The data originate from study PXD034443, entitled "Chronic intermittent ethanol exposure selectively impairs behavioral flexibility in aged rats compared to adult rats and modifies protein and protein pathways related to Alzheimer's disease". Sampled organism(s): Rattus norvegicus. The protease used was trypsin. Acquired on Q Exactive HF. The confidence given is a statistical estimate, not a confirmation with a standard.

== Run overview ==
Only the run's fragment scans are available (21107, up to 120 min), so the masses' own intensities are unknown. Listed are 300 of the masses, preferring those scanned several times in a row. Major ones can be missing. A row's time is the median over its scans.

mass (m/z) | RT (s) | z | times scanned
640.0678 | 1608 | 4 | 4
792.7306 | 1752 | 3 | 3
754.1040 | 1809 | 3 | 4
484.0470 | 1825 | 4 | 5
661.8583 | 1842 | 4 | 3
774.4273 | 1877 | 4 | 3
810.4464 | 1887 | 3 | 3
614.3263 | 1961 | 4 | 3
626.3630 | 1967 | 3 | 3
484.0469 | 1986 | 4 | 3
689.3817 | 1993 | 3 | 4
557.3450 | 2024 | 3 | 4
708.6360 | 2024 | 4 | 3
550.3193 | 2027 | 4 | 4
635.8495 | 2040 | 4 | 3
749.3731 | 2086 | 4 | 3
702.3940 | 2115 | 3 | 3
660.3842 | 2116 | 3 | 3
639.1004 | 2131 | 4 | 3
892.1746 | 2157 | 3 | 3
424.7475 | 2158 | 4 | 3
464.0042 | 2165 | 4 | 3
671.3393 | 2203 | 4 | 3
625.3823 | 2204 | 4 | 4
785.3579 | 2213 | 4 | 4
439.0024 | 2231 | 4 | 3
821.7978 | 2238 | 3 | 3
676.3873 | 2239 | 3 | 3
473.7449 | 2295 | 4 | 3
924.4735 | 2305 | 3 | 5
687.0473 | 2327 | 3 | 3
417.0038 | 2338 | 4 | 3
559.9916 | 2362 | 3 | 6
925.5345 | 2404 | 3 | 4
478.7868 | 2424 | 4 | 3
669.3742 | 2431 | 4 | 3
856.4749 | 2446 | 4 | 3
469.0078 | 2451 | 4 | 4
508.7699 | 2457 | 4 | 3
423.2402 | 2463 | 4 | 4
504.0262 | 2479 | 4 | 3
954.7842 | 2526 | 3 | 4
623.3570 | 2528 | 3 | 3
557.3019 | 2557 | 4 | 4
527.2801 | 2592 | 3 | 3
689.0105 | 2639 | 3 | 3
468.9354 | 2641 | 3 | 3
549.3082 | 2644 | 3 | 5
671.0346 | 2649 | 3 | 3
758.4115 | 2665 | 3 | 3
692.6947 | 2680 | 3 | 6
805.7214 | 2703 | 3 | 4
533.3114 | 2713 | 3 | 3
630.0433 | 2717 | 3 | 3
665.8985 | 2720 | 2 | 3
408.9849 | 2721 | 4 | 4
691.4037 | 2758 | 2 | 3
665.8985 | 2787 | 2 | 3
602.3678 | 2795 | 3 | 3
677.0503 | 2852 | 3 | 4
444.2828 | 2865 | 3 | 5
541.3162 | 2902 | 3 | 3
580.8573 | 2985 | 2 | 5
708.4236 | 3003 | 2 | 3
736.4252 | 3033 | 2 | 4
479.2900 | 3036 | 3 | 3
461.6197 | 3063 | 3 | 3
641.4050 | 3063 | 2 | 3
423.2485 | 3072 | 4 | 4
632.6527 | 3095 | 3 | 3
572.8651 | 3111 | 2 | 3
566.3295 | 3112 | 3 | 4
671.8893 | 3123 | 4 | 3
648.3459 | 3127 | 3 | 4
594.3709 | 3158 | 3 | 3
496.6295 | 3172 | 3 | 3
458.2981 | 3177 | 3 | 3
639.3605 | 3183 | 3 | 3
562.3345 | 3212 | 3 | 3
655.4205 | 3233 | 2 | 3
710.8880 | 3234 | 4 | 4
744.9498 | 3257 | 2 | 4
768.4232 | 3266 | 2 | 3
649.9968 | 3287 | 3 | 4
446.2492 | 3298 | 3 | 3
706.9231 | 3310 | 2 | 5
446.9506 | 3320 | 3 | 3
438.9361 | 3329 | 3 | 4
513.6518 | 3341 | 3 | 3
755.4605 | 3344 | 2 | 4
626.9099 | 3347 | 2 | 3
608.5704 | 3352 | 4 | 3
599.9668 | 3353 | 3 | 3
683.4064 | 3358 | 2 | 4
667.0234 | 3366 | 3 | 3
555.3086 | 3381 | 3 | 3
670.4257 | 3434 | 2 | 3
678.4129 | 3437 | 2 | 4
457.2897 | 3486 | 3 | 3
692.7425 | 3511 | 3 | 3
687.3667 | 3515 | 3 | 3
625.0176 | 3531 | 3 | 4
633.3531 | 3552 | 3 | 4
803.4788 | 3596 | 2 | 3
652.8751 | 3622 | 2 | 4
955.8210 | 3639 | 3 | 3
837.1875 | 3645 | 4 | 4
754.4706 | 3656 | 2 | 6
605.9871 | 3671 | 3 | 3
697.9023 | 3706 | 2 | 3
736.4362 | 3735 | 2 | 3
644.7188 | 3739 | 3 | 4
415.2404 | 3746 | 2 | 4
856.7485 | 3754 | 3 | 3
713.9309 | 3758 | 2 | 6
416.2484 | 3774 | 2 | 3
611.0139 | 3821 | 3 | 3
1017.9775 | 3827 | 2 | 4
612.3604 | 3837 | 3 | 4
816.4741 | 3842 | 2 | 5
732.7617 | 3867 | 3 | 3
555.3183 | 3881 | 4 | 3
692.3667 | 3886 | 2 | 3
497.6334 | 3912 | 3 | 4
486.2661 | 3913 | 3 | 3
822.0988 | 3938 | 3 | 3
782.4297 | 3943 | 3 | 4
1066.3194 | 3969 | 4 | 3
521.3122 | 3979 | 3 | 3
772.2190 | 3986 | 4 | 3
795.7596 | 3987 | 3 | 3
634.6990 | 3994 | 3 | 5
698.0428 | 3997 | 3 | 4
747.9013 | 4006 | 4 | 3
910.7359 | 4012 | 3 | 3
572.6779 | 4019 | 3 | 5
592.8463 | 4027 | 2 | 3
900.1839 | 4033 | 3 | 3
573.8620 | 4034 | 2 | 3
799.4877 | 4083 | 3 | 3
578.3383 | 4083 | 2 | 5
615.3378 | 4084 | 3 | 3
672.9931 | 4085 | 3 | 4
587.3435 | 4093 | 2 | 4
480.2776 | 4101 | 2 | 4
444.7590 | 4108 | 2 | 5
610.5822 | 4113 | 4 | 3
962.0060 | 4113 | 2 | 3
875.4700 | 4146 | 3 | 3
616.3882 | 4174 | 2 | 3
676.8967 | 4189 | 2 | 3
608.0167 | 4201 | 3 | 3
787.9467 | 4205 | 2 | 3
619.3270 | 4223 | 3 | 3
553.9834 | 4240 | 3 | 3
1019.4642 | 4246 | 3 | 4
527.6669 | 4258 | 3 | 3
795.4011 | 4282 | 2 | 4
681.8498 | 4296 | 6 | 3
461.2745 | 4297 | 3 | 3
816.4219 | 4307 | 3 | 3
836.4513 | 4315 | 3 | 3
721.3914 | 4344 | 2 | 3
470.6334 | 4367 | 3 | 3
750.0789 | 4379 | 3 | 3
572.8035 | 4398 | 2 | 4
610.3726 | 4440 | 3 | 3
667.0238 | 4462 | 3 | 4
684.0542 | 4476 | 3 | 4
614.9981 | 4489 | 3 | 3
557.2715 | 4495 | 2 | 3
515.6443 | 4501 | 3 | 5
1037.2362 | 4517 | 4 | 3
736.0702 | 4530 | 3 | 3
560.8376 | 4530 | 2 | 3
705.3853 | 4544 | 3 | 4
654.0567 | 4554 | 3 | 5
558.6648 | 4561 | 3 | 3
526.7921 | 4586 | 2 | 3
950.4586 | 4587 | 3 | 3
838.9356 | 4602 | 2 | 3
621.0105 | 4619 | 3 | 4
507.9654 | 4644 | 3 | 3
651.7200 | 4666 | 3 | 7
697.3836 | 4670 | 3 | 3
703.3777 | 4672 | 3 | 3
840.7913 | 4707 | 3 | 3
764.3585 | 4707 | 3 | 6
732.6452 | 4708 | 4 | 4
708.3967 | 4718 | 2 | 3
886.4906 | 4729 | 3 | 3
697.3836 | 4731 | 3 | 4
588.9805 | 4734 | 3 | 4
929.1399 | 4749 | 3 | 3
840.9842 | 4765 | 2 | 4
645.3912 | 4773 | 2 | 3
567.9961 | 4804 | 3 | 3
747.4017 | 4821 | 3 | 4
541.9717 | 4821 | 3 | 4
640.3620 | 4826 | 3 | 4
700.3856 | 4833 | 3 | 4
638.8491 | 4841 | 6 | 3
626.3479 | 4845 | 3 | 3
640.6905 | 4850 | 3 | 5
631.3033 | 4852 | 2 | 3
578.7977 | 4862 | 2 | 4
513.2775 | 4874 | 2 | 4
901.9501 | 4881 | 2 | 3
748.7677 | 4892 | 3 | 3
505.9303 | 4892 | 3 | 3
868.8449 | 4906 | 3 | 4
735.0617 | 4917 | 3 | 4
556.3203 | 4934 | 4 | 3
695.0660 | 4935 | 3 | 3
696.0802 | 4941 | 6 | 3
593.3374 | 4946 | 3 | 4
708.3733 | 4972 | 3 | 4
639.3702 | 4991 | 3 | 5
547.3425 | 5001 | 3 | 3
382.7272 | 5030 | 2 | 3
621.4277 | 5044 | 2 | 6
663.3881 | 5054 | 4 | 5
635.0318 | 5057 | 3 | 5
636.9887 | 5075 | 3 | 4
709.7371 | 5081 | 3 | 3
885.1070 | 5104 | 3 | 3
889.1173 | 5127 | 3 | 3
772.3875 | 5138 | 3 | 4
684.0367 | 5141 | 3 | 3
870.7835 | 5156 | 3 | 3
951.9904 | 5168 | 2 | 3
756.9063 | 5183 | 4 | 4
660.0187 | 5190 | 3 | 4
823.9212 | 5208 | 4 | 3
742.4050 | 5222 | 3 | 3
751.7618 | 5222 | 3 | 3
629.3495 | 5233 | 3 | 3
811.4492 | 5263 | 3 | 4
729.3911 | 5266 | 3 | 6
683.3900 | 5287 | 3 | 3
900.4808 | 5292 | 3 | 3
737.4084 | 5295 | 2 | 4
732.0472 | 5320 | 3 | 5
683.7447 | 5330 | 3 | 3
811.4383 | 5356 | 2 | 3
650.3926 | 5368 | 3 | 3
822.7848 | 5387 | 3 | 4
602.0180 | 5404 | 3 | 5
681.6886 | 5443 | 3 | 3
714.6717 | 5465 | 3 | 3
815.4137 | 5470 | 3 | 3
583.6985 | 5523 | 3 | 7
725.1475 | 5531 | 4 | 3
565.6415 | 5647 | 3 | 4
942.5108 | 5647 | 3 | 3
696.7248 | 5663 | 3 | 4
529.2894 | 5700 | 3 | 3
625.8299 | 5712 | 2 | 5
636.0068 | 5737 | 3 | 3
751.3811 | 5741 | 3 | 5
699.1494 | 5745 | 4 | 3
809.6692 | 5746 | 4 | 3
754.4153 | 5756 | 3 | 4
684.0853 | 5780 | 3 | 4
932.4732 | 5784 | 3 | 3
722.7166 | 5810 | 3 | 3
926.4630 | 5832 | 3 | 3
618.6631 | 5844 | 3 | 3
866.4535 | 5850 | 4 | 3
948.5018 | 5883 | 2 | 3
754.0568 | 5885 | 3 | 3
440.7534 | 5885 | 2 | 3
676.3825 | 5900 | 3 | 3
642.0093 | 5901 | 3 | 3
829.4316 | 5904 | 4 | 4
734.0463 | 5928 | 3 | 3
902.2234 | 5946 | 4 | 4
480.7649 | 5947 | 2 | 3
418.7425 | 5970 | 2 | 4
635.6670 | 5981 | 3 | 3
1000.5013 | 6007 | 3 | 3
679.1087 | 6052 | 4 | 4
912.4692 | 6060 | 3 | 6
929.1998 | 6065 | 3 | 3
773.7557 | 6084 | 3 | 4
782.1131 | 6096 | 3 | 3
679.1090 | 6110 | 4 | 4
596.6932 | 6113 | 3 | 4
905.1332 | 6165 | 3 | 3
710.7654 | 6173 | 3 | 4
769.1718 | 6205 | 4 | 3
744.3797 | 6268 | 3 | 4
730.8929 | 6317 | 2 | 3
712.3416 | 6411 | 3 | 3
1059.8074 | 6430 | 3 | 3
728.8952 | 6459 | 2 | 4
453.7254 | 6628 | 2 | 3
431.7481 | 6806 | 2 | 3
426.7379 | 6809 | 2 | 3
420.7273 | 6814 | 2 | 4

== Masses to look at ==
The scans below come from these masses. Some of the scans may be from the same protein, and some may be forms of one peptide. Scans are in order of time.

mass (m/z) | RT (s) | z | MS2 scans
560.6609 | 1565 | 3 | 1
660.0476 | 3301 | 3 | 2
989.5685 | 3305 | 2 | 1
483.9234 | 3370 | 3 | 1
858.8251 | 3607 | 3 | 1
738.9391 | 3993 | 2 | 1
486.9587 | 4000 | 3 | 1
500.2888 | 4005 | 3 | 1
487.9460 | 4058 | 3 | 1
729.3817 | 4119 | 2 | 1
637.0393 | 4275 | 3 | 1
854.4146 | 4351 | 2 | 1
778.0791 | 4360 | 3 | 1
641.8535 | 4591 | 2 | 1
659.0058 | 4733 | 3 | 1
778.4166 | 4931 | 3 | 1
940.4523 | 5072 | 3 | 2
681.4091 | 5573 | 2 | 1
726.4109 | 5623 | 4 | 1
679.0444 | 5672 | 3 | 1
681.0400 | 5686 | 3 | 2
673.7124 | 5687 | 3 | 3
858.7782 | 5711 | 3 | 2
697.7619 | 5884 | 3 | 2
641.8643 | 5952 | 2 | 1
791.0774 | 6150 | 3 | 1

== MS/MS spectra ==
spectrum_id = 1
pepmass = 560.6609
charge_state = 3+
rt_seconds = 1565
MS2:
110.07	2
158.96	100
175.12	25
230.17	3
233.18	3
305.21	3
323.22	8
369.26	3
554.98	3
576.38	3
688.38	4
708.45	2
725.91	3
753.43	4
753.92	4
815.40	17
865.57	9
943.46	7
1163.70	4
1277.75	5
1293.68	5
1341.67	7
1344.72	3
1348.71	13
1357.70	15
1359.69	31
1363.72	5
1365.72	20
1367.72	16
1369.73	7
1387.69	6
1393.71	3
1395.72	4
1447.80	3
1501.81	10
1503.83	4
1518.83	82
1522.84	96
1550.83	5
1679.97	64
Explained peaks:
175.12,y1
305.21,tag ion
369.26,b1^2
554.98,p-NH3^3
753.43,b8^2
815.40,y7
865.57,b2
943.46,y8
1163.70,b5
1277.75,b6
1679.97,p
Top candidate: [TMTpro]-K[TMTpro]QPSNNLDR
Estimated confidence: 90%
Protein: Protein kinase C alpha type (Prkca, P05696)

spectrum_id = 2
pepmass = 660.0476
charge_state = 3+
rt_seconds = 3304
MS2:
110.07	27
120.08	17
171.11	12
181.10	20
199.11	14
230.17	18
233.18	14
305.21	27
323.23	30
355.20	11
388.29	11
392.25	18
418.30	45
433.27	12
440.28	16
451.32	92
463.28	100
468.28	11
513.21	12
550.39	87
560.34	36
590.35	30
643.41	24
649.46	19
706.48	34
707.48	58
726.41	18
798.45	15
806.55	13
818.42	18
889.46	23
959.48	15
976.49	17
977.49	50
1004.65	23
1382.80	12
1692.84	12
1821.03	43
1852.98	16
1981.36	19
Explained peaks:
305.21,tag ion
355.20,internal PTVG
392.25,b1
451.32,y1
463.28,b2
513.21,internal PPC[Carbamidomethyl]AS
550.39,y2
560.34,b3
649.46,y3
706.48,y4
Top candidate: [TMTpro]-SAPPC[Carbamidomethyl]ASPTVGVVK[TMTpro]
Estimated confidence: 99%
Protein: C2 calcium-dependent domain containing 5 (C2cd5, A0ABK0LND7)

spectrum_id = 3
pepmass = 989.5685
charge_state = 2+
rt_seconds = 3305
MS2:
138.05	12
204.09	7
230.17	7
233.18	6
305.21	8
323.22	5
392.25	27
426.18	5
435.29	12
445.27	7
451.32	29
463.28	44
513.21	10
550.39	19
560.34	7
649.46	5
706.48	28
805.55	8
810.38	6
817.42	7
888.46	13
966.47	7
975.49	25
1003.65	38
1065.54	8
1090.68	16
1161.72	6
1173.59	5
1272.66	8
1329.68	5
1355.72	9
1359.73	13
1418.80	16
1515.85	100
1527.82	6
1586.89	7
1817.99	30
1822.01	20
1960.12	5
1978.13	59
Same neutral mass as scan 2, in a different charge state and at about the same time. Recurring here: scan 2's b1, b2, b3, y1, y2, y3 and y4.
Explained peaks:
305.21,tag ion
392.25,b1
426.18,internal APPC[Carbamidomethyl]
435.29,a2
445.27,b2-H2O
451.32,y1
463.28,b2
513.21,internal PPC[Carbamidomethyl]AS
550.39,y2
560.34,b3
649.46,y3
706.48,y4
805.55,y5
817.42,b5
888.46,b6
975.49,b7
1003.65,y7
1090.68,y8
1161.72,y9
1173.59,b9
1272.66,b10
1329.68,b11
1418.80,y11
1515.85,y12
1527.82,b13
1586.89,y13
1978.13,p
Top candidate: [TMTpro]-SAPPC[Carbamidomethyl]ASPTVGVVK[TMTpro]
Estimated confidence: 99%
Protein: C2 calcium-dependent domain containing 5 (C2cd5, A0ABK0LND7)

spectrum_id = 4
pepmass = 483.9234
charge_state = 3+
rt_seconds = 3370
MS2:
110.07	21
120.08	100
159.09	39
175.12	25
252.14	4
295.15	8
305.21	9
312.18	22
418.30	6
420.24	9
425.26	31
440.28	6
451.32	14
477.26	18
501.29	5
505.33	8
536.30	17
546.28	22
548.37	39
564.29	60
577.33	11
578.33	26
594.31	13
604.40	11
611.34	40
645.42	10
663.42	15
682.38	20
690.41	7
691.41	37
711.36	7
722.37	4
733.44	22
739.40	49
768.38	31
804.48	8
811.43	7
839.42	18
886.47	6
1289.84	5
Explained peaks:
110.07,immonium H
120.08,immonium F
159.09,immonium W
175.12,y1
295.15,y2-NH3
305.21,tag ion
312.18,y2
420.24,b1
425.26,y3
477.26,b2
536.30,a3
546.28,b3-H2O
564.29,b3
594.31,y4-NH3
611.34,y4
682.38,y5
711.36,b4
722.37,y6-NH3
739.40,y6
768.38,b5
811.43,a6
839.42,b6
886.47,y7
Top candidate: [TMTpro]-DGSFGAWLHR
Estimated confidence: 99%
Protein: Complement C4 (C4, P08649)

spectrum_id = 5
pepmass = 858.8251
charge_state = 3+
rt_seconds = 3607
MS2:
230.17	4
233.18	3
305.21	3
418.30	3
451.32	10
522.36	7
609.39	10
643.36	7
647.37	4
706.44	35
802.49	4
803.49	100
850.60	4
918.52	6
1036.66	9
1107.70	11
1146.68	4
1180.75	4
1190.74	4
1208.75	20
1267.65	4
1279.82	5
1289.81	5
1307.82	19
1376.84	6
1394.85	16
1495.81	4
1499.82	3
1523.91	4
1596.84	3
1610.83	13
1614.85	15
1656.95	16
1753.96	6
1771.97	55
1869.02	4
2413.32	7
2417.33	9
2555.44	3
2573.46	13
Explained peaks:
305.21,tag ion
418.30,b1
451.32,y1
522.36,y2
609.39,y3
706.44,y4
803.49,y5
850.60,b2
918.52,y6
1036.66,b4
1107.70,b5
1180.75,a6
1190.74,b6-H2O
1208.75,b6
1267.65,y9
1279.82,a7
1289.81,b7-H2O
1307.82,b7
1376.84,b8-H2O
1394.85,b8
1523.91,b9-H2O
1656.95,b10
1753.96,b11-H2O
1771.97,b11
1869.02,b12
Top candidate: [TMTpro]-LK[TMTpro]GEATVSFDDPPSAK[TMTpro]
Estimated confidence: 99%
Protein: RNA-binding protein FUS (Fus, F7FDP3)

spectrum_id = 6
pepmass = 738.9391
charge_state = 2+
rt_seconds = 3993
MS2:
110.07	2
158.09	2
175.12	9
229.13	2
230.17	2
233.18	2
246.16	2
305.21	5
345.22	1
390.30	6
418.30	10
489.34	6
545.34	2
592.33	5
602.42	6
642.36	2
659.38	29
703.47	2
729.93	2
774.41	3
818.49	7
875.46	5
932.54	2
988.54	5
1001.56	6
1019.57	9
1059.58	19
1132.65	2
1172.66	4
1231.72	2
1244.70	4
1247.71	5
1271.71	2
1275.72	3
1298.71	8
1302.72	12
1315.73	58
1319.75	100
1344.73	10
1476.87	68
Explained peaks:
158.09,y1-NH3
175.12,y1
229.13,y2-NH3
246.16,y2
305.21,tag ion
345.22,y3
390.30,a1
418.30,b1
489.34,b2
545.34,y5
602.42,b3
642.36,y6-NH3
659.38,y6
703.47,b4
729.93,p-H2O^2
774.41,y7
818.49,b5
875.46,y8
932.54,b6
988.54,y9
1001.56,b7-H2O
1019.57,b7
1059.58,y10
1132.65,b8
1231.72,b9
1476.87,p
Top candidate: [TMTpro]-IALTDNSLVAR
Estimated confidence: 99%
Protein: Large ribosomal subunit protein uL30 (Rpl7, P05426)

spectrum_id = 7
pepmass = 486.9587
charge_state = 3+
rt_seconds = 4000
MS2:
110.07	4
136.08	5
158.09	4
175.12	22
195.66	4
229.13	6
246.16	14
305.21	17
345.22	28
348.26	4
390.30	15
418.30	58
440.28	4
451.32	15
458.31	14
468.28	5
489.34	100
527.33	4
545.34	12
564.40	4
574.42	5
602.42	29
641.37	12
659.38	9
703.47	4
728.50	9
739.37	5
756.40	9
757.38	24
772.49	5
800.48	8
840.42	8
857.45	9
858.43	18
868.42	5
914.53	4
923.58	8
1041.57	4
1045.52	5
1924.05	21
Relative to scan 6, this peptide measures about 18.01 Da lighter. Shared peaks include scan 6's b2, b3, b4, y1, y2, y3, y5 and y6. Shifted by that mass: scan 6's b5 to 800.48, b6 to 914.53, y7 to 756.40, y8 to 857.45, y10 to 1041.57.
Explained peaks:
158.09,y1-NH3
175.12,y1
229.13,y2-NH3
246.16,y2
305.21,tag ion
345.22,y3
390.30,a1
418.30,b1
458.31,y4
489.34,b2
527.33,y5-H2O
545.34,y5
574.42,a3
602.42,b3
641.37,y6-H2O
659.38,y6
703.47,b4
739.37,y7-NH3
756.40,y7
772.49,a5
800.48,b5
840.42,y8-NH3
857.45,y8
914.53,b6
1041.57,y10
Top candidate: [TMTpro]-IALTD[Dehydrated]NSLVAR
Estimated confidence: 85%
Runners-up: none of these, probability 15%
Protein: Large ribosomal subunit protein uL30 (Rpl7, P05426)

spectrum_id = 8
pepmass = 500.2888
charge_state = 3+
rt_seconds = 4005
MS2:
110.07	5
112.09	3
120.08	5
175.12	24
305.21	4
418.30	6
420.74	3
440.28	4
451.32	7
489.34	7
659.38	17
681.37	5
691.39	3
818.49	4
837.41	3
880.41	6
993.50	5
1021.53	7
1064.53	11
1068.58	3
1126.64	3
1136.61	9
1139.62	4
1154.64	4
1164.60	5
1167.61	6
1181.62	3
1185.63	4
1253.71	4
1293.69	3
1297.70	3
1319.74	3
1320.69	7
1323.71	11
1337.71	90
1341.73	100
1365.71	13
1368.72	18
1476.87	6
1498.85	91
Against scan 6, the neutral mass is about 21.98 Da heavier. The peaks in common include scan 6's b1, b2, y1 and y6. Moved by the same mass: scan 6's b8 to 1154.64, b9 to 1253.71.
Explained peaks:
112.09,immonium R-NH3
175.12,y1
305.21,tag ion
418.30,b1
489.34,b2
659.38,y6
880.41,y8-NH3
993.50,y9-NH3
1064.53,y10-NH3
1126.64,a8
1154.64,b8
1253.71,b9
1498.85,p
Top candidate: [TMTpro]-IALTDNSLVAR with a sodium ion in place of a proton (+21.982 Da) (unlocalised)
Estimated confidence: 90%
Protein: Large ribosomal subunit protein uL30 (Rpl7, P05426)

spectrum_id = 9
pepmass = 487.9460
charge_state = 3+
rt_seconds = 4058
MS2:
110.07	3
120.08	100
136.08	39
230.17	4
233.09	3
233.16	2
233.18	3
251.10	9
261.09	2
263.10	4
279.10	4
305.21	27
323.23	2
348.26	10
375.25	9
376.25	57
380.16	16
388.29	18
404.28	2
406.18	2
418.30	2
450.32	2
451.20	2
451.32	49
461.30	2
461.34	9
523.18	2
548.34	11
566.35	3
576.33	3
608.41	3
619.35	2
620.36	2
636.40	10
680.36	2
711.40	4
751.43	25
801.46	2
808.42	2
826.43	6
Explained peaks:
120.08,immonium F
136.08,immonium Y
233.09,internal YD[Dehydrated]-CO
251.10,internal DY-CO
261.09,internal YD[Dehydrated]
263.10,internal FD
279.10,internal DY
305.21,tag ion
348.26,a1
376.25,b1
451.32,y1
461.34,a2
523.18,internal FDYD[Dehydrated]
548.34,y2
608.41,a3
636.40,b3
711.40,y3
751.43,b4
808.42,y4-H2O
826.43,y4
Top candidate: [TMTpro]-ALFDYD[Dehydrated]K[TMTpro]
Estimated confidence: 85%
Runners-up: none of these, probability 15%
Protein: Disks large homolog 4 (Dlg4, P31016) (or a close relative)

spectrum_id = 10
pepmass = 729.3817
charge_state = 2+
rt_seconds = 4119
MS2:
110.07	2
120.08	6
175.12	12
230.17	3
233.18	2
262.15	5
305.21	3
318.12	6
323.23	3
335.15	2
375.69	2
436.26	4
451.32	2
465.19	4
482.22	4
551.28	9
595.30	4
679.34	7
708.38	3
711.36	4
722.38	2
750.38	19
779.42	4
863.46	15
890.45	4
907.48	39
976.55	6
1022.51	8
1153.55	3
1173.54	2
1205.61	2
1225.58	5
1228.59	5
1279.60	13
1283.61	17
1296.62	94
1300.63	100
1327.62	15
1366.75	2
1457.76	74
Explained peaks:
120.08,immonium F
175.12,y1
305.21,tag ion
318.12,y2-NH3
335.15,y2
436.26,b1
465.19,y3-NH3
482.22,y3
551.28,b2
595.30,y4
679.34,b3
708.38,y5
722.38,a4
750.38,b4
779.42,y6
863.46,b5
890.45,y7-NH3
907.48,y7
976.55,b6
1022.51,y8
1457.76,p
Top candidate: [TMTpro]-MDQAIIFC[Carbamidomethyl]R
Estimated confidence: 99%
Protein: ATP-dependent RNA helicase DDX1 (Ddx1, Q641Y8)

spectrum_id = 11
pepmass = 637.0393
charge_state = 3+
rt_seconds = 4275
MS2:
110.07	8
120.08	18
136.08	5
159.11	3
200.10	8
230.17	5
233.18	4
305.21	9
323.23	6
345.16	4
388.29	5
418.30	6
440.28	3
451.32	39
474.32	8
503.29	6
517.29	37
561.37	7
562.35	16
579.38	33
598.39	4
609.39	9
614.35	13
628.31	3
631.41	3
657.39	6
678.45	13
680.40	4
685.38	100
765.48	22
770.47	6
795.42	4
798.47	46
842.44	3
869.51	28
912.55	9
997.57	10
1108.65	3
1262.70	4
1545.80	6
Explained peaks:
120.08,immonium F
200.10,internal AQ
305.21,tag ion
451.32,y1
517.29,b2
561.37,y2-H2O
562.35,y2-NH3
579.38,y2
614.35,b3
657.39,a4
678.45,y3
685.38,b4
765.48,y4
770.47,a5
798.47,b5
869.51,b6
912.55,y5
997.57,b7
Top candidate: [TMTpro]-PDPAIAQFSVQK[TMTpro]
Estimated confidence: 99%
Protein: Heat shock 70 kDa protein 4 (Hspa4, O88600)

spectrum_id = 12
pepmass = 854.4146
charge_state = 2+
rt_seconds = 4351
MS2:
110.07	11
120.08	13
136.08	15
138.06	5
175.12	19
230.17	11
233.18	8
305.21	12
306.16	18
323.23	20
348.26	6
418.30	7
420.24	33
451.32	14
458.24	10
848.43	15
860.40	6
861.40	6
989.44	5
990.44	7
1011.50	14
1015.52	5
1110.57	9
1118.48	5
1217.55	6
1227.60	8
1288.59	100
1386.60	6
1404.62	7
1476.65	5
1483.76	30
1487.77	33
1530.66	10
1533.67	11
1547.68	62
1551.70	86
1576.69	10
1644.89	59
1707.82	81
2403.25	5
Explained peaks:
136.08,immonium Y
175.12,y1
305.21,tag ion
306.16,y2
420.24,b1
848.43,b5
860.40,y6
989.44,y7
1011.50,b6
1110.57,b7
1118.48,y8
1217.55,y9
1288.59,y10
1707.82,p
Top candidate: [TMTpro]-N[Deamidated]AVEEYVYEMR
Estimated confidence: 99%
Protein: Heat shock 70 kDa protein 4 (Hspa4, O88600)

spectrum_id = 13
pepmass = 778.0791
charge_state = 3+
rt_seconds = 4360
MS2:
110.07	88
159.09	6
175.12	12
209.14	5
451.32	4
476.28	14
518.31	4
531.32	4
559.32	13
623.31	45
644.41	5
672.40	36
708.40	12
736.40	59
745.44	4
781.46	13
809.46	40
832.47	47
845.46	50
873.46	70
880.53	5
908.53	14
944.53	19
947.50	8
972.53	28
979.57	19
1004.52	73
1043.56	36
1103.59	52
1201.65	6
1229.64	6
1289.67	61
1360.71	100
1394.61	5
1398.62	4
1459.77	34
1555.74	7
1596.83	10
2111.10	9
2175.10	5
Explained peaks:
110.07,immonium H
159.09,immonium W
175.12,y1
476.28,b2
518.31,y4
559.32,b3-CH4SO
623.31,b3
672.40,b4-CH4SO
708.40,a4
736.40,b4
745.44,y6
809.46,b5-CH4SO
832.47,y7
845.46,a5
873.46,b5
908.53,b6-CH4SO
944.53,a6
947.50,y8
972.53,b6
979.57,b7-CH4SO
1004.52,y9
1043.56,b7
1103.59,y10
1201.65,a8
1229.64,b8
1289.67,y11
1360.71,y12
1459.77,y13
1596.83,y14
Top candidate: [TMTpro]-GNM[Oxidation]LHVAWVGDSQVMLVR
Estimated confidence: 99%
Protein: Protein phosphatase 1E (Ppm1e, Q80Z30)

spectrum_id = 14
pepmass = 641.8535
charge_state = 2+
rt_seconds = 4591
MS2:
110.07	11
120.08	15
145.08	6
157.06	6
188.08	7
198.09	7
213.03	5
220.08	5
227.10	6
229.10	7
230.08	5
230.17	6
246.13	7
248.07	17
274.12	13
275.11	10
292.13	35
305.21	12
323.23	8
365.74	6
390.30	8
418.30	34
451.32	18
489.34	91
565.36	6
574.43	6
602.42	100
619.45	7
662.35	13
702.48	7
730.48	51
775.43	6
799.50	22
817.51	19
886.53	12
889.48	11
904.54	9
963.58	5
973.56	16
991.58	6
Explained peaks:
220.08,internal SC[Carbamidomethyl]-CO
248.07,internal SC[Carbamidomethyl]
274.12,y2-H2O
292.13,y2
305.21,tag ion
390.30,a1
418.30,b1
489.34,b2
574.43,a3
602.42,b3
702.48,a4
730.48,b4
799.50,b5-H2O
817.51,b5
886.53,b6-H2O
904.54,b6
963.58,a7
973.56,b7-H2O
991.58,b7
Top candidate: [TMTpro]-LALQSSSC[Carbamidomethyl]L
Estimated confidence: 99%
Protein: Nck-associated protein 1 (Nckap1, P55161)

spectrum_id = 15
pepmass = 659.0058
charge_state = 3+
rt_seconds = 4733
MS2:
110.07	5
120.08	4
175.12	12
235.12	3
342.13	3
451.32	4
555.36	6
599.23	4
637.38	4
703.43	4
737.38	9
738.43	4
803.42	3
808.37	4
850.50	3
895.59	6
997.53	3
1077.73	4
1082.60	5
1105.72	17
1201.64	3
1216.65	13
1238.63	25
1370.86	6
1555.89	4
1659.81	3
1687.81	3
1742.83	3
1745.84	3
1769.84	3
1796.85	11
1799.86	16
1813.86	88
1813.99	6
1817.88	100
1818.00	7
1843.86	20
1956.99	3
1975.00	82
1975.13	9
Explained peaks:
175.12,y1
803.42,y7
1216.65,y11
1659.81,a13
1687.81,b13
1975.00,p
Top candidate: [TMTpro]-SVMDATQIAGLNC[Carbamidomethyl]LR with a sodium ion in place of a proton (+21.982 Da) (unlocalised)
Estimated confidence: 40%
Runners-up: none of these, probability 60%
Protein: Heat shock 70 kDa protein 4 (Hspa4, O88600), if the peptide is right

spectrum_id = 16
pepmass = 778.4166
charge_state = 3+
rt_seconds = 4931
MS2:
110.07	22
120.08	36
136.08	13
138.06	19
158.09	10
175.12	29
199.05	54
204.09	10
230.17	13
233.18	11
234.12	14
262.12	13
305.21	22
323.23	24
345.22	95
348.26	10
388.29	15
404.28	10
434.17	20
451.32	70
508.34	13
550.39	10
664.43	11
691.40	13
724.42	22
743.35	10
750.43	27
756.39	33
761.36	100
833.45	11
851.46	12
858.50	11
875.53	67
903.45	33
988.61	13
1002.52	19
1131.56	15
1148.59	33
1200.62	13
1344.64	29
Explained peaks:
305.21,tag ion
404.28,b1
451.32,y1
724.42,y4
833.45,b5-H2O
851.46,b5
Top candidate: [TMTpro]-VGW[Oxidation]STMQASLDLGTDK[TMTpro]
Estimated confidence: 35%
Runners-up: none of these, probability 65%
Protein: ATP-dependent RNA helicase DDX1 (Ddx1, Q641Y8), if the peptide is right

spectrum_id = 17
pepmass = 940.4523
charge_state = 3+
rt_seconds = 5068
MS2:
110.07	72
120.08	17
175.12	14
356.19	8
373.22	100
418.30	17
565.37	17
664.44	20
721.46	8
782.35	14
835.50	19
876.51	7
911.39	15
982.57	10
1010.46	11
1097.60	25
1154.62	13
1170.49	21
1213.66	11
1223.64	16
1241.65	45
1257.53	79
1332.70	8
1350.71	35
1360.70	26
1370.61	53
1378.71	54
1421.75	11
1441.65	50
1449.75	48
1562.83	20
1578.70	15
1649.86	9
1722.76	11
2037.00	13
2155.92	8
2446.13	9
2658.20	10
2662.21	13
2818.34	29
Explained peaks:
110.07,immonium H
120.08,immonium F
175.12,y1
356.19,y3-NH3
373.22,y3
418.30,b1
565.37,b2
664.44,b3
721.46,b4
782.35,y6
835.50,b6
911.39,y7
982.57,b7
1010.46,y8
1097.60,b8
1154.62,b9
1170.49,y9
1213.66,a10
1223.64,b10-H2O
1241.65,b10
1257.53,y10
1350.71,a11
1360.70,b11-H2O
1370.61,y11
1378.71,b11
1421.75,a12
1441.65,y12
1449.75,b12
1562.83,b13
1578.70,y13
1649.86,b14
1722.76,y15
2155.92,y20
Top candidate: [TMTpro]-LFVGGGFDGSHAISC[Carbamidomethyl]VEMYDPTR
Estimated confidence: 99%
Protein: Influenza virus NS1A binding protein (Predicted), isoform CRA_b (Ivns1abp, A6ICS0)

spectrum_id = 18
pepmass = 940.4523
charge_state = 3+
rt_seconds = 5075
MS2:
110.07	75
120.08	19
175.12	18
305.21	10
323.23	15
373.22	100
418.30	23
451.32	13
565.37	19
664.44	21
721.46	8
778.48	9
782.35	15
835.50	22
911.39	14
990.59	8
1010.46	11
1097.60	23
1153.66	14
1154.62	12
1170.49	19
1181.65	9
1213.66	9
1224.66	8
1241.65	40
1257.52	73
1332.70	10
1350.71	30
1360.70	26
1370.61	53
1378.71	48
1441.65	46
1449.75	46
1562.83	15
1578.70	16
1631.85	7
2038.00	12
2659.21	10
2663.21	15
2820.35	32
Same precursor as scan 17 and at about the same time. Recurring here: that scan's y6, y7, y8, y9, y10, y11, y12 and y13.
Explained peaks:
110.07,immonium H
120.08,immonium F
175.12,y1
305.21,tag ion
373.22,y3
418.30,b1
565.37,b2
664.44,b3
721.46,b4
778.48,b5
782.35,y6
835.50,b6
911.39,y7
1010.46,y8
1097.60,b8
1154.62,b9
1170.49,y9
1213.66,a10
1241.65,b10
1257.52,y10
1350.71,a11
1360.70,b11-H2O
1370.61,y11
1378.71,b11
1441.65,y12
1449.75,b12
1562.83,b13
1578.70,y13
1631.85,b14-H2O
2038.00,b17
Top candidate: [TMTpro]-LFVGGGFDGSHAISC[Carbamidomethyl]VEMYDPTR
Estimated confidence: 99%
Protein: Influenza virus NS1A binding protein (Predicted), isoform CRA_b (Ivns1abp, A6ICS0)

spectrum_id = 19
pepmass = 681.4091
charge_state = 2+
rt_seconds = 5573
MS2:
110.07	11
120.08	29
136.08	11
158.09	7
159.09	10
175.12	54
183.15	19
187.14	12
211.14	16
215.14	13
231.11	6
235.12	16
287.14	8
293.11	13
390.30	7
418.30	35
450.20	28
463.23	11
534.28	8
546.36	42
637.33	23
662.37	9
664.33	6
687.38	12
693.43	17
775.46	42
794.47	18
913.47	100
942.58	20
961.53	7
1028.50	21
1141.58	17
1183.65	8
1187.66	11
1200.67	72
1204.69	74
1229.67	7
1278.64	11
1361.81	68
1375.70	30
Explained peaks:
158.09,y1-NH3
159.09,immonium W
175.12,y1
662.37,b3
775.46,b4
942.58,y7
961.53,b5
1361.81,p
Top candidate: [TMTpro]-DEIIWLLR
Estimated confidence: 99%
Protein: Nck-associated protein 1 (Nckap1, P55161)

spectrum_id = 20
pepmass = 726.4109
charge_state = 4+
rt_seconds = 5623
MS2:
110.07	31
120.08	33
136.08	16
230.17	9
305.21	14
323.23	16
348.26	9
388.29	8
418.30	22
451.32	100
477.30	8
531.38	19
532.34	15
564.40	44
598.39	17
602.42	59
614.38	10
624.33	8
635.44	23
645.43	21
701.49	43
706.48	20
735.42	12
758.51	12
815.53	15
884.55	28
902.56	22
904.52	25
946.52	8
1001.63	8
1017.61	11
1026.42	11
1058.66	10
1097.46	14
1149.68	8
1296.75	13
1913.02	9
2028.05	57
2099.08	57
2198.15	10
Explained peaks:
110.07,immonium H
305.21,tag ion
418.30,b1
451.32,y1
531.38,b2
564.40,y2
602.42,b3
635.44,y3
701.49,b4
706.48,y4
815.53,b5
884.55,b6-H2O
902.56,b6
1001.63,b7
1058.66,b8
Top candidate: [TMTpro]-ILAVNSVGLEDVMHEDAVAALK[TMTpro]
Estimated confidence: 99%
Protein: Disks large homolog 4 (Dlg4, P31016)

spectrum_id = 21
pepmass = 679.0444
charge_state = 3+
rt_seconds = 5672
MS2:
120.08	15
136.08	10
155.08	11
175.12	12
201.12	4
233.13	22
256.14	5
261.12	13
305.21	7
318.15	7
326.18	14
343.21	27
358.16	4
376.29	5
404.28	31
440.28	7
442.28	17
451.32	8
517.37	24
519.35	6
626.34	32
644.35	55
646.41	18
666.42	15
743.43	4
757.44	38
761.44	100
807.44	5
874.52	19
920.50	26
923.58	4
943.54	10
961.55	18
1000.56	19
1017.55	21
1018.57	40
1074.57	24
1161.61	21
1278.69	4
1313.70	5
Explained peaks:
136.08,immonium Y
155.08,internal GP
175.12,y1
201.12,internal LS
233.13,internal PY-CO
261.12,internal PY
305.21,tag ion
318.15,internal GPY
326.18,y3-NH3
343.21,y3
358.16,internal IED
376.29,a1
404.28,b1
442.28,y4
517.37,b2
644.35,y5
646.41,b3
743.43,b4-H2O
757.44,y6
761.44,b4
874.52,b5
920.50,y7
943.54,b6-H2O
961.55,b6
1000.56,b7-H2O
1017.55,y8
1018.57,b7
1074.57,y9
1161.61,y10
1278.69,b9
Top candidate: [TMTpro]-VIEDLSGPYIW[Oxidation]VPAR
Estimated confidence: 90%
Protein: Disks large homolog 4 (Dlg4, P31016)

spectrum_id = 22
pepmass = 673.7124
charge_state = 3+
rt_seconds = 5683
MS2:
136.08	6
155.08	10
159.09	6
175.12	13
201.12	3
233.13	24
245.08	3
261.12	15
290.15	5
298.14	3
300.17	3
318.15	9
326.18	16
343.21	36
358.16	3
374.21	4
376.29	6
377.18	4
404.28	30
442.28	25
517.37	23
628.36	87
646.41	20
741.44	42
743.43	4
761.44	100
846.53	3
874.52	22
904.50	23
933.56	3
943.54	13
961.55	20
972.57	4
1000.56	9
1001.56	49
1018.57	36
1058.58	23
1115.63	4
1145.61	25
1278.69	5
Relative to scan 21, this peptide measures about 16.00 Da lighter. The peaks in common include scan 21's b4, b5, b6, b7, b9, y1, y3 and y4. Moved by the same mass: that scan's y5 to 628.36, y6 to 741.44, y7 to 904.50, y8 to 1001.56, y9 to 1058.58.
Explained peaks:
136.08,immonium Y
155.08,internal GP
159.09,immonium W
175.12,y1
201.12,internal LS
233.13,internal PY-CO
245.08,internal ED
261.12,internal PY
300.17,internal IW
318.15,internal GPY
326.18,y3-NH3
343.21,y3
358.16,internal IED
374.21,internal PYI
376.29,a1
404.28,b1
442.28,y4
517.37,b2
628.36,y5
646.41,b3
741.44,y6
743.43,b4-H2O
761.44,b4
846.53,a5
874.52,b5
904.50,y7
933.56,a6
943.54,b6-H2O
961.55,b6
1000.56,b7-H2O
1001.56,y8
1018.57,b7
1058.58,y9
1115.63,b8
1145.61,y10
1278.69,b9
Top candidate: [TMTpro]-VIEDLSGPYIWVPAR
Estimated confidence: 99%
Protein: Disks large homolog 4 (Dlg4, P31016)

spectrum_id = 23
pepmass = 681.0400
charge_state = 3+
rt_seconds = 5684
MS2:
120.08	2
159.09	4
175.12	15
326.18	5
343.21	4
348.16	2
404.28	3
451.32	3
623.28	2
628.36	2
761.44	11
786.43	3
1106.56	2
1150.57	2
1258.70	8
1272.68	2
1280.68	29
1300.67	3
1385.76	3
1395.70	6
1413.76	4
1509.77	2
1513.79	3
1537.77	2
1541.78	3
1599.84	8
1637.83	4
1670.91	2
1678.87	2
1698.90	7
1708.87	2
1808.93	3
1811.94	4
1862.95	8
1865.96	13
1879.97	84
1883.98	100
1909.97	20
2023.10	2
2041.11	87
Compared with scan 22, this peptide measures about 21.98 Da heavier. Shared peaks include scan 22's b1, y1, y3 and y5. Shifted by that mass: that scan's b9 to 1300.67.
Explained peaks:
159.09,immonium W
175.12,y1
326.18,y3-NH3
343.21,y3
404.28,b1
628.36,y5
1258.70,y11
1272.68,a9
1300.67,b9
1385.76,a10
1395.70,y12
1413.76,b10
1599.84,b11
1637.83,y14
1670.91,a12
1698.90,b12
2041.11,p
Top candidate: [TMTpro]-VIEDLSGPYIWVPAR with a sodium ion in place of a proton (+21.982 Da) (unlocalised)
Estimated confidence: 90%
Protein: Disks large homolog 4 (Dlg4, P31016)

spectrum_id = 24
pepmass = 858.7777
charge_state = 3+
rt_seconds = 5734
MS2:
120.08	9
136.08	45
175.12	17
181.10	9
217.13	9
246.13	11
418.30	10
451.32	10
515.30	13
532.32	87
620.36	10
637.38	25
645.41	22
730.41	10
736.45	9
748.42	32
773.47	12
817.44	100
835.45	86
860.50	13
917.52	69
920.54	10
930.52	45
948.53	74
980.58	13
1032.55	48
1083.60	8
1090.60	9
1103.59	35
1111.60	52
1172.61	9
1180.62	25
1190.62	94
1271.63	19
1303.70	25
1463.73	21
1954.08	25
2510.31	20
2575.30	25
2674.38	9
Explained peaks:
120.08,immonium F
136.08,immonium Y
175.12,y1
418.30,b1
515.30,y4-NH3
532.32,y4
620.36,b3
645.41,y5
730.41,b4-H2O
748.42,b4
773.47,y6
817.44,b5-H2O
835.45,b5
860.50,y7
917.52,y8
920.54,a6
930.52,b6-H2O
948.53,b6
1032.55,y9
1083.60,a7
1103.59,y10
1111.60,b7
1172.61,y11-H2O
1190.62,y11
1271.63,b8
1303.70,y12
1463.73,y13
Top candidate: [TMTpro]-LDSQSLYC[Carbamidomethyl]ISADGSQLPLFR
Estimated confidence: 99%
Protein: NT-3 growth factor receptor (Ntrk3, Q03351)

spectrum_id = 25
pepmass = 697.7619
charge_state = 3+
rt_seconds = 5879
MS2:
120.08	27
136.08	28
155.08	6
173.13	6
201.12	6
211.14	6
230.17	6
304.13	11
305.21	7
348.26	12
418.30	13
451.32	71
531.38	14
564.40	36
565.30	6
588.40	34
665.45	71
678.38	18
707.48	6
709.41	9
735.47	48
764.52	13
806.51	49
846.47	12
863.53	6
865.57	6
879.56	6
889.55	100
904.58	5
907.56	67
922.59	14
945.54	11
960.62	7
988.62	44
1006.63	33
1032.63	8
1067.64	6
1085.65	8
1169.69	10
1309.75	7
Explained peaks:
120.08,immonium F
136.08,immonium Y
173.13,internal TV-CO
201.12,internal TV
305.21,tag ion
418.30,b1
451.32,y1
531.38,b2
564.40,y2
588.40,b3
665.45,y3
707.48,a4
735.47,b4
764.52,y4
806.51,b5
865.57,y5
879.56,a6
889.55,b6-H2O
904.58,y6-H2O
907.56,b6
922.59,y6
988.62,b7-H2O
1006.63,b7
1067.64,y7-H2O
1085.65,y7
1169.69,b8
1309.75,b10-H2O
Top candidate: [TMTpro]-LLGFATVYGTVTLK[TMTpro]
Estimated confidence: 99%
Protein: Metabotropic glycine receptor (Gpr158, D4A6L0)

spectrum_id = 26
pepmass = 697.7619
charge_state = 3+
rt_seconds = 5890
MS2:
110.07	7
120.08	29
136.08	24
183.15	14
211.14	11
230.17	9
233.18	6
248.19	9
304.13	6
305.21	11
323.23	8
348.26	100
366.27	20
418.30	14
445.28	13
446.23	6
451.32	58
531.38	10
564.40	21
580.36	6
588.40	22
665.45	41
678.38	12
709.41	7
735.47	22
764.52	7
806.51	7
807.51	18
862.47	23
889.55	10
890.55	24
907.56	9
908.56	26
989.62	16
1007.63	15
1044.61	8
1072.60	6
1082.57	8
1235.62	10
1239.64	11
The same precursor as scan 25 and at about the same time. Shared peaks include that scan's b3, b4, b5, b6, y1, y2, y3 and y4.
Explained peaks:
120.08,immonium F
136.08,immonium Y
305.21,tag ion
418.30,b1
451.32,y1
531.38,b2
564.40,y2
588.40,b3
665.45,y3
735.47,b4
764.52,y4
806.51,b5
889.55,b6-H2O
907.56,b6
Top candidate: [TMTpro]-LLGFATVYGTVTLK[TMTpro]
Estimated confidence: 99%
Protein: Metabotropic glycine receptor (Gpr158, D4A6L0)

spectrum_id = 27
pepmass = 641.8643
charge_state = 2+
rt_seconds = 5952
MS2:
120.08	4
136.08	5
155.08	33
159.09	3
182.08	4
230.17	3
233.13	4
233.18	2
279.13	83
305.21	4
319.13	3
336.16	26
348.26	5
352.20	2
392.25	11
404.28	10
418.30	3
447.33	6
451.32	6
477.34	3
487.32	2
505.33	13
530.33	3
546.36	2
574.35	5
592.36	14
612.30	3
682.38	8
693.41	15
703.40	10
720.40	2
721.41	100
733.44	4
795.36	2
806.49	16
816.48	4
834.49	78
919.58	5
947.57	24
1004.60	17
Explained peaks:
136.08,immonium Y
155.08,internal GP
182.08,y1
279.13,y2
305.21,tag ion
336.16,y3
392.25,b1
477.34,a2
487.32,b2-H2O
505.33,b2
574.35,b3-H2O
592.36,b3
693.41,a4
703.40,b4-H2O
721.41,b4
806.49,a5
816.48,b5-H2O
834.49,b5
919.58,a6
947.57,b6
1004.60,b7
Top candidate: [TMTpro]-SLSELLGPY
Estimated confidence: 99%
Protein: Nck-associated protein 1 (Nckap1, P55161)

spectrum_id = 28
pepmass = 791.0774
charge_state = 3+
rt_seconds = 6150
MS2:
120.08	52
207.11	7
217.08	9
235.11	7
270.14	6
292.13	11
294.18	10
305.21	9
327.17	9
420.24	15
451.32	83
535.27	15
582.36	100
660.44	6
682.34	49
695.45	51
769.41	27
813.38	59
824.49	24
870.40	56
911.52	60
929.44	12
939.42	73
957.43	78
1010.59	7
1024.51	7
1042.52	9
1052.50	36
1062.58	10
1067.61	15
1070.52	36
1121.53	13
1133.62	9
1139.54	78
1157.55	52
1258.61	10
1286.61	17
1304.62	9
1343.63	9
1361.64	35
Explained peaks:
120.08,immonium F
207.11,internal SF-CO
217.08,internal SE
235.11,internal SF
292.13,internal SFG
305.21,tag ion
420.24,b1
451.32,y1
535.27,b2
582.36,y2
682.34,b3
695.45,y3
813.38,b4
824.49,y4
870.40,b5
911.52,y5
929.44,a6
939.42,b6-H2O
957.43,b6
1010.59,y6
1042.52,a7
1052.50,b7-H2O
1067.61,y7
1070.52,b7
1139.54,b8-H2O
1157.55,b8
1286.61,b9-H2O
1304.62,b9
1343.63,b10-H2O
1361.64,b10
Top candidate: [TMTpro]-N[Deamidated]DFMGSLSFGVSELMK[TMTpro]
Estimated confidence: 99%
Protein: Protein kinase C alpha type (Prkca, P05696)

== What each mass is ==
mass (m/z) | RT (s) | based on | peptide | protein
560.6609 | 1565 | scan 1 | [TMTpro]-K[TMTpro]QPSNNLDR | Prkca
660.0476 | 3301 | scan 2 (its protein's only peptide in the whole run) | [TMTpro]-SAPPC[Carbamidomethyl]ASPTVGVVK[TMTpro] | C2cd5 (rests on one peptide)
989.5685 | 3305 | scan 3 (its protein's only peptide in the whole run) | [TMTpro]-SAPPC[Carbamidomethyl]ASPTVGVVK[TMTpro] | C2cd5 (rests on one peptide)
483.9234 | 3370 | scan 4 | [TMTpro]-DGSFGAWLHR | C4
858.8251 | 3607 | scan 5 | [TMTpro]-LK[TMTpro]GEATVSFDDPPSAK[TMTpro] | Fus
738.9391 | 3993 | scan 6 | [TMTpro]-IALTDNSLVAR | Rpl7
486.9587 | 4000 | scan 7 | [TMTpro]-IALTD[Dehydrated]NSLVAR | Rpl7
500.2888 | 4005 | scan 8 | [TMTpro]-IALTDNSLVAR + a sodium ion in place of a proton (+21.982 Da) (site open) | Rpl7
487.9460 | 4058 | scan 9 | [TMTpro]-ALFDYD[Dehydrated]K[TMTpro] | Dlg4 (or a close relative)
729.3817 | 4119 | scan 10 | [TMTpro]-MDQAIIFC[Carbamidomethyl]R | Ddx1
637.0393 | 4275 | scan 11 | [TMTpro]-PDPAIAQFSVQK[TMTpro] | Hspa4
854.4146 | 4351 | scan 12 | [TMTpro]-N[Deamidated]AVEEYVYEMR | Hspa4
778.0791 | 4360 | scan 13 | [TMTpro]-GNM[Oxidation]LHVAWVGDSQVMLVR | Ppm1e
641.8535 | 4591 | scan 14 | [TMTpro]-LALQSSSC[Carbamidomethyl]L | Nckap1
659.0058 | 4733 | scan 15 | [TMTpro]-SVMDATQIAGLNC[Carbamidomethyl]LR and a sodium ion in place of a proton (+21.982 Da), position not fixed by the fragments (only a guess) | Hspa4, if the peptide is right
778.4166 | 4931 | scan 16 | [TMTpro]-VGW[Oxidation]STMQASLDLGTDK[TMTpro] (only a guess) | Ddx1, if the peptide is right
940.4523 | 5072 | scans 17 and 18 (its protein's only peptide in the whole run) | [TMTpro]-LFVGGGFDGSHAISC[Carbamidomethyl]VEMYDPTR | Ivns1abp (rests on one peptide)
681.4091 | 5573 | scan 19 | [TMTpro]-DEIIWLLR | Nckap1
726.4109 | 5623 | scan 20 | [TMTpro]-ILAVNSVGLEDVMHEDAVAALK[TMTpro] | Dlg4
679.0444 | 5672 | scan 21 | [TMTpro]-VIEDLSGPYIW[Oxidation]VPAR | Dlg4
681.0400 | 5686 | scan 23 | [TMTpro]-VIEDLSGPYIWVPAR and a sodium ion in place of a proton (+21.982 Da), position not fixed by the fragments | Dlg4
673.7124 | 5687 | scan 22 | [TMTpro]-VIEDLSGPYIWVPAR | Dlg4
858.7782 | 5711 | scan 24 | [TMTpro]-LDSQSLYC[Carbamidomethyl]ISADGSQLPLFR | Ntrk3
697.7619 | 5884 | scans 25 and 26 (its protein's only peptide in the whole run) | [TMTpro]-LLGFATVYGTVTLK[TMTpro] | Gpr158 (rests on one peptide)
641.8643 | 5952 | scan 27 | [TMTpro]-SLSELLGPY | Nckap1
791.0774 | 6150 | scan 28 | [TMTpro]-N[Deamidated]DFMGSLSFGVSELMK[TMTpro] | Prkca

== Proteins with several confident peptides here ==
- Scans 1 and 28: 2 peptides of Protein kinase C alpha type (Prkca, P05696). These scans cover residues 253-268 and 325-333 of its 672 residues.
- Scans 9, 20, 21, 22 and 23: 3 peptides of Disks large homolog 4 (Dlg4, P31016). These scans cover residues 212-233, 435-441 and 707-721 of its 724 residues. 1 of the peptides could also come from a close relative.
- Scans 11 and 12: 2 peptides of Heat shock 70 kDa protein 4 (Hspa4, O88600). These scans cover residues 455-466 and 619-629 of its 840 residues. Scan 15 may belong here too.
- Scans 14, 19 and 27: 3 peptides of Nck-associated protein 1 (Nckap1, P55161). These scans cover residues 285-293, 380-387 and 838-846 of its 1128 residues.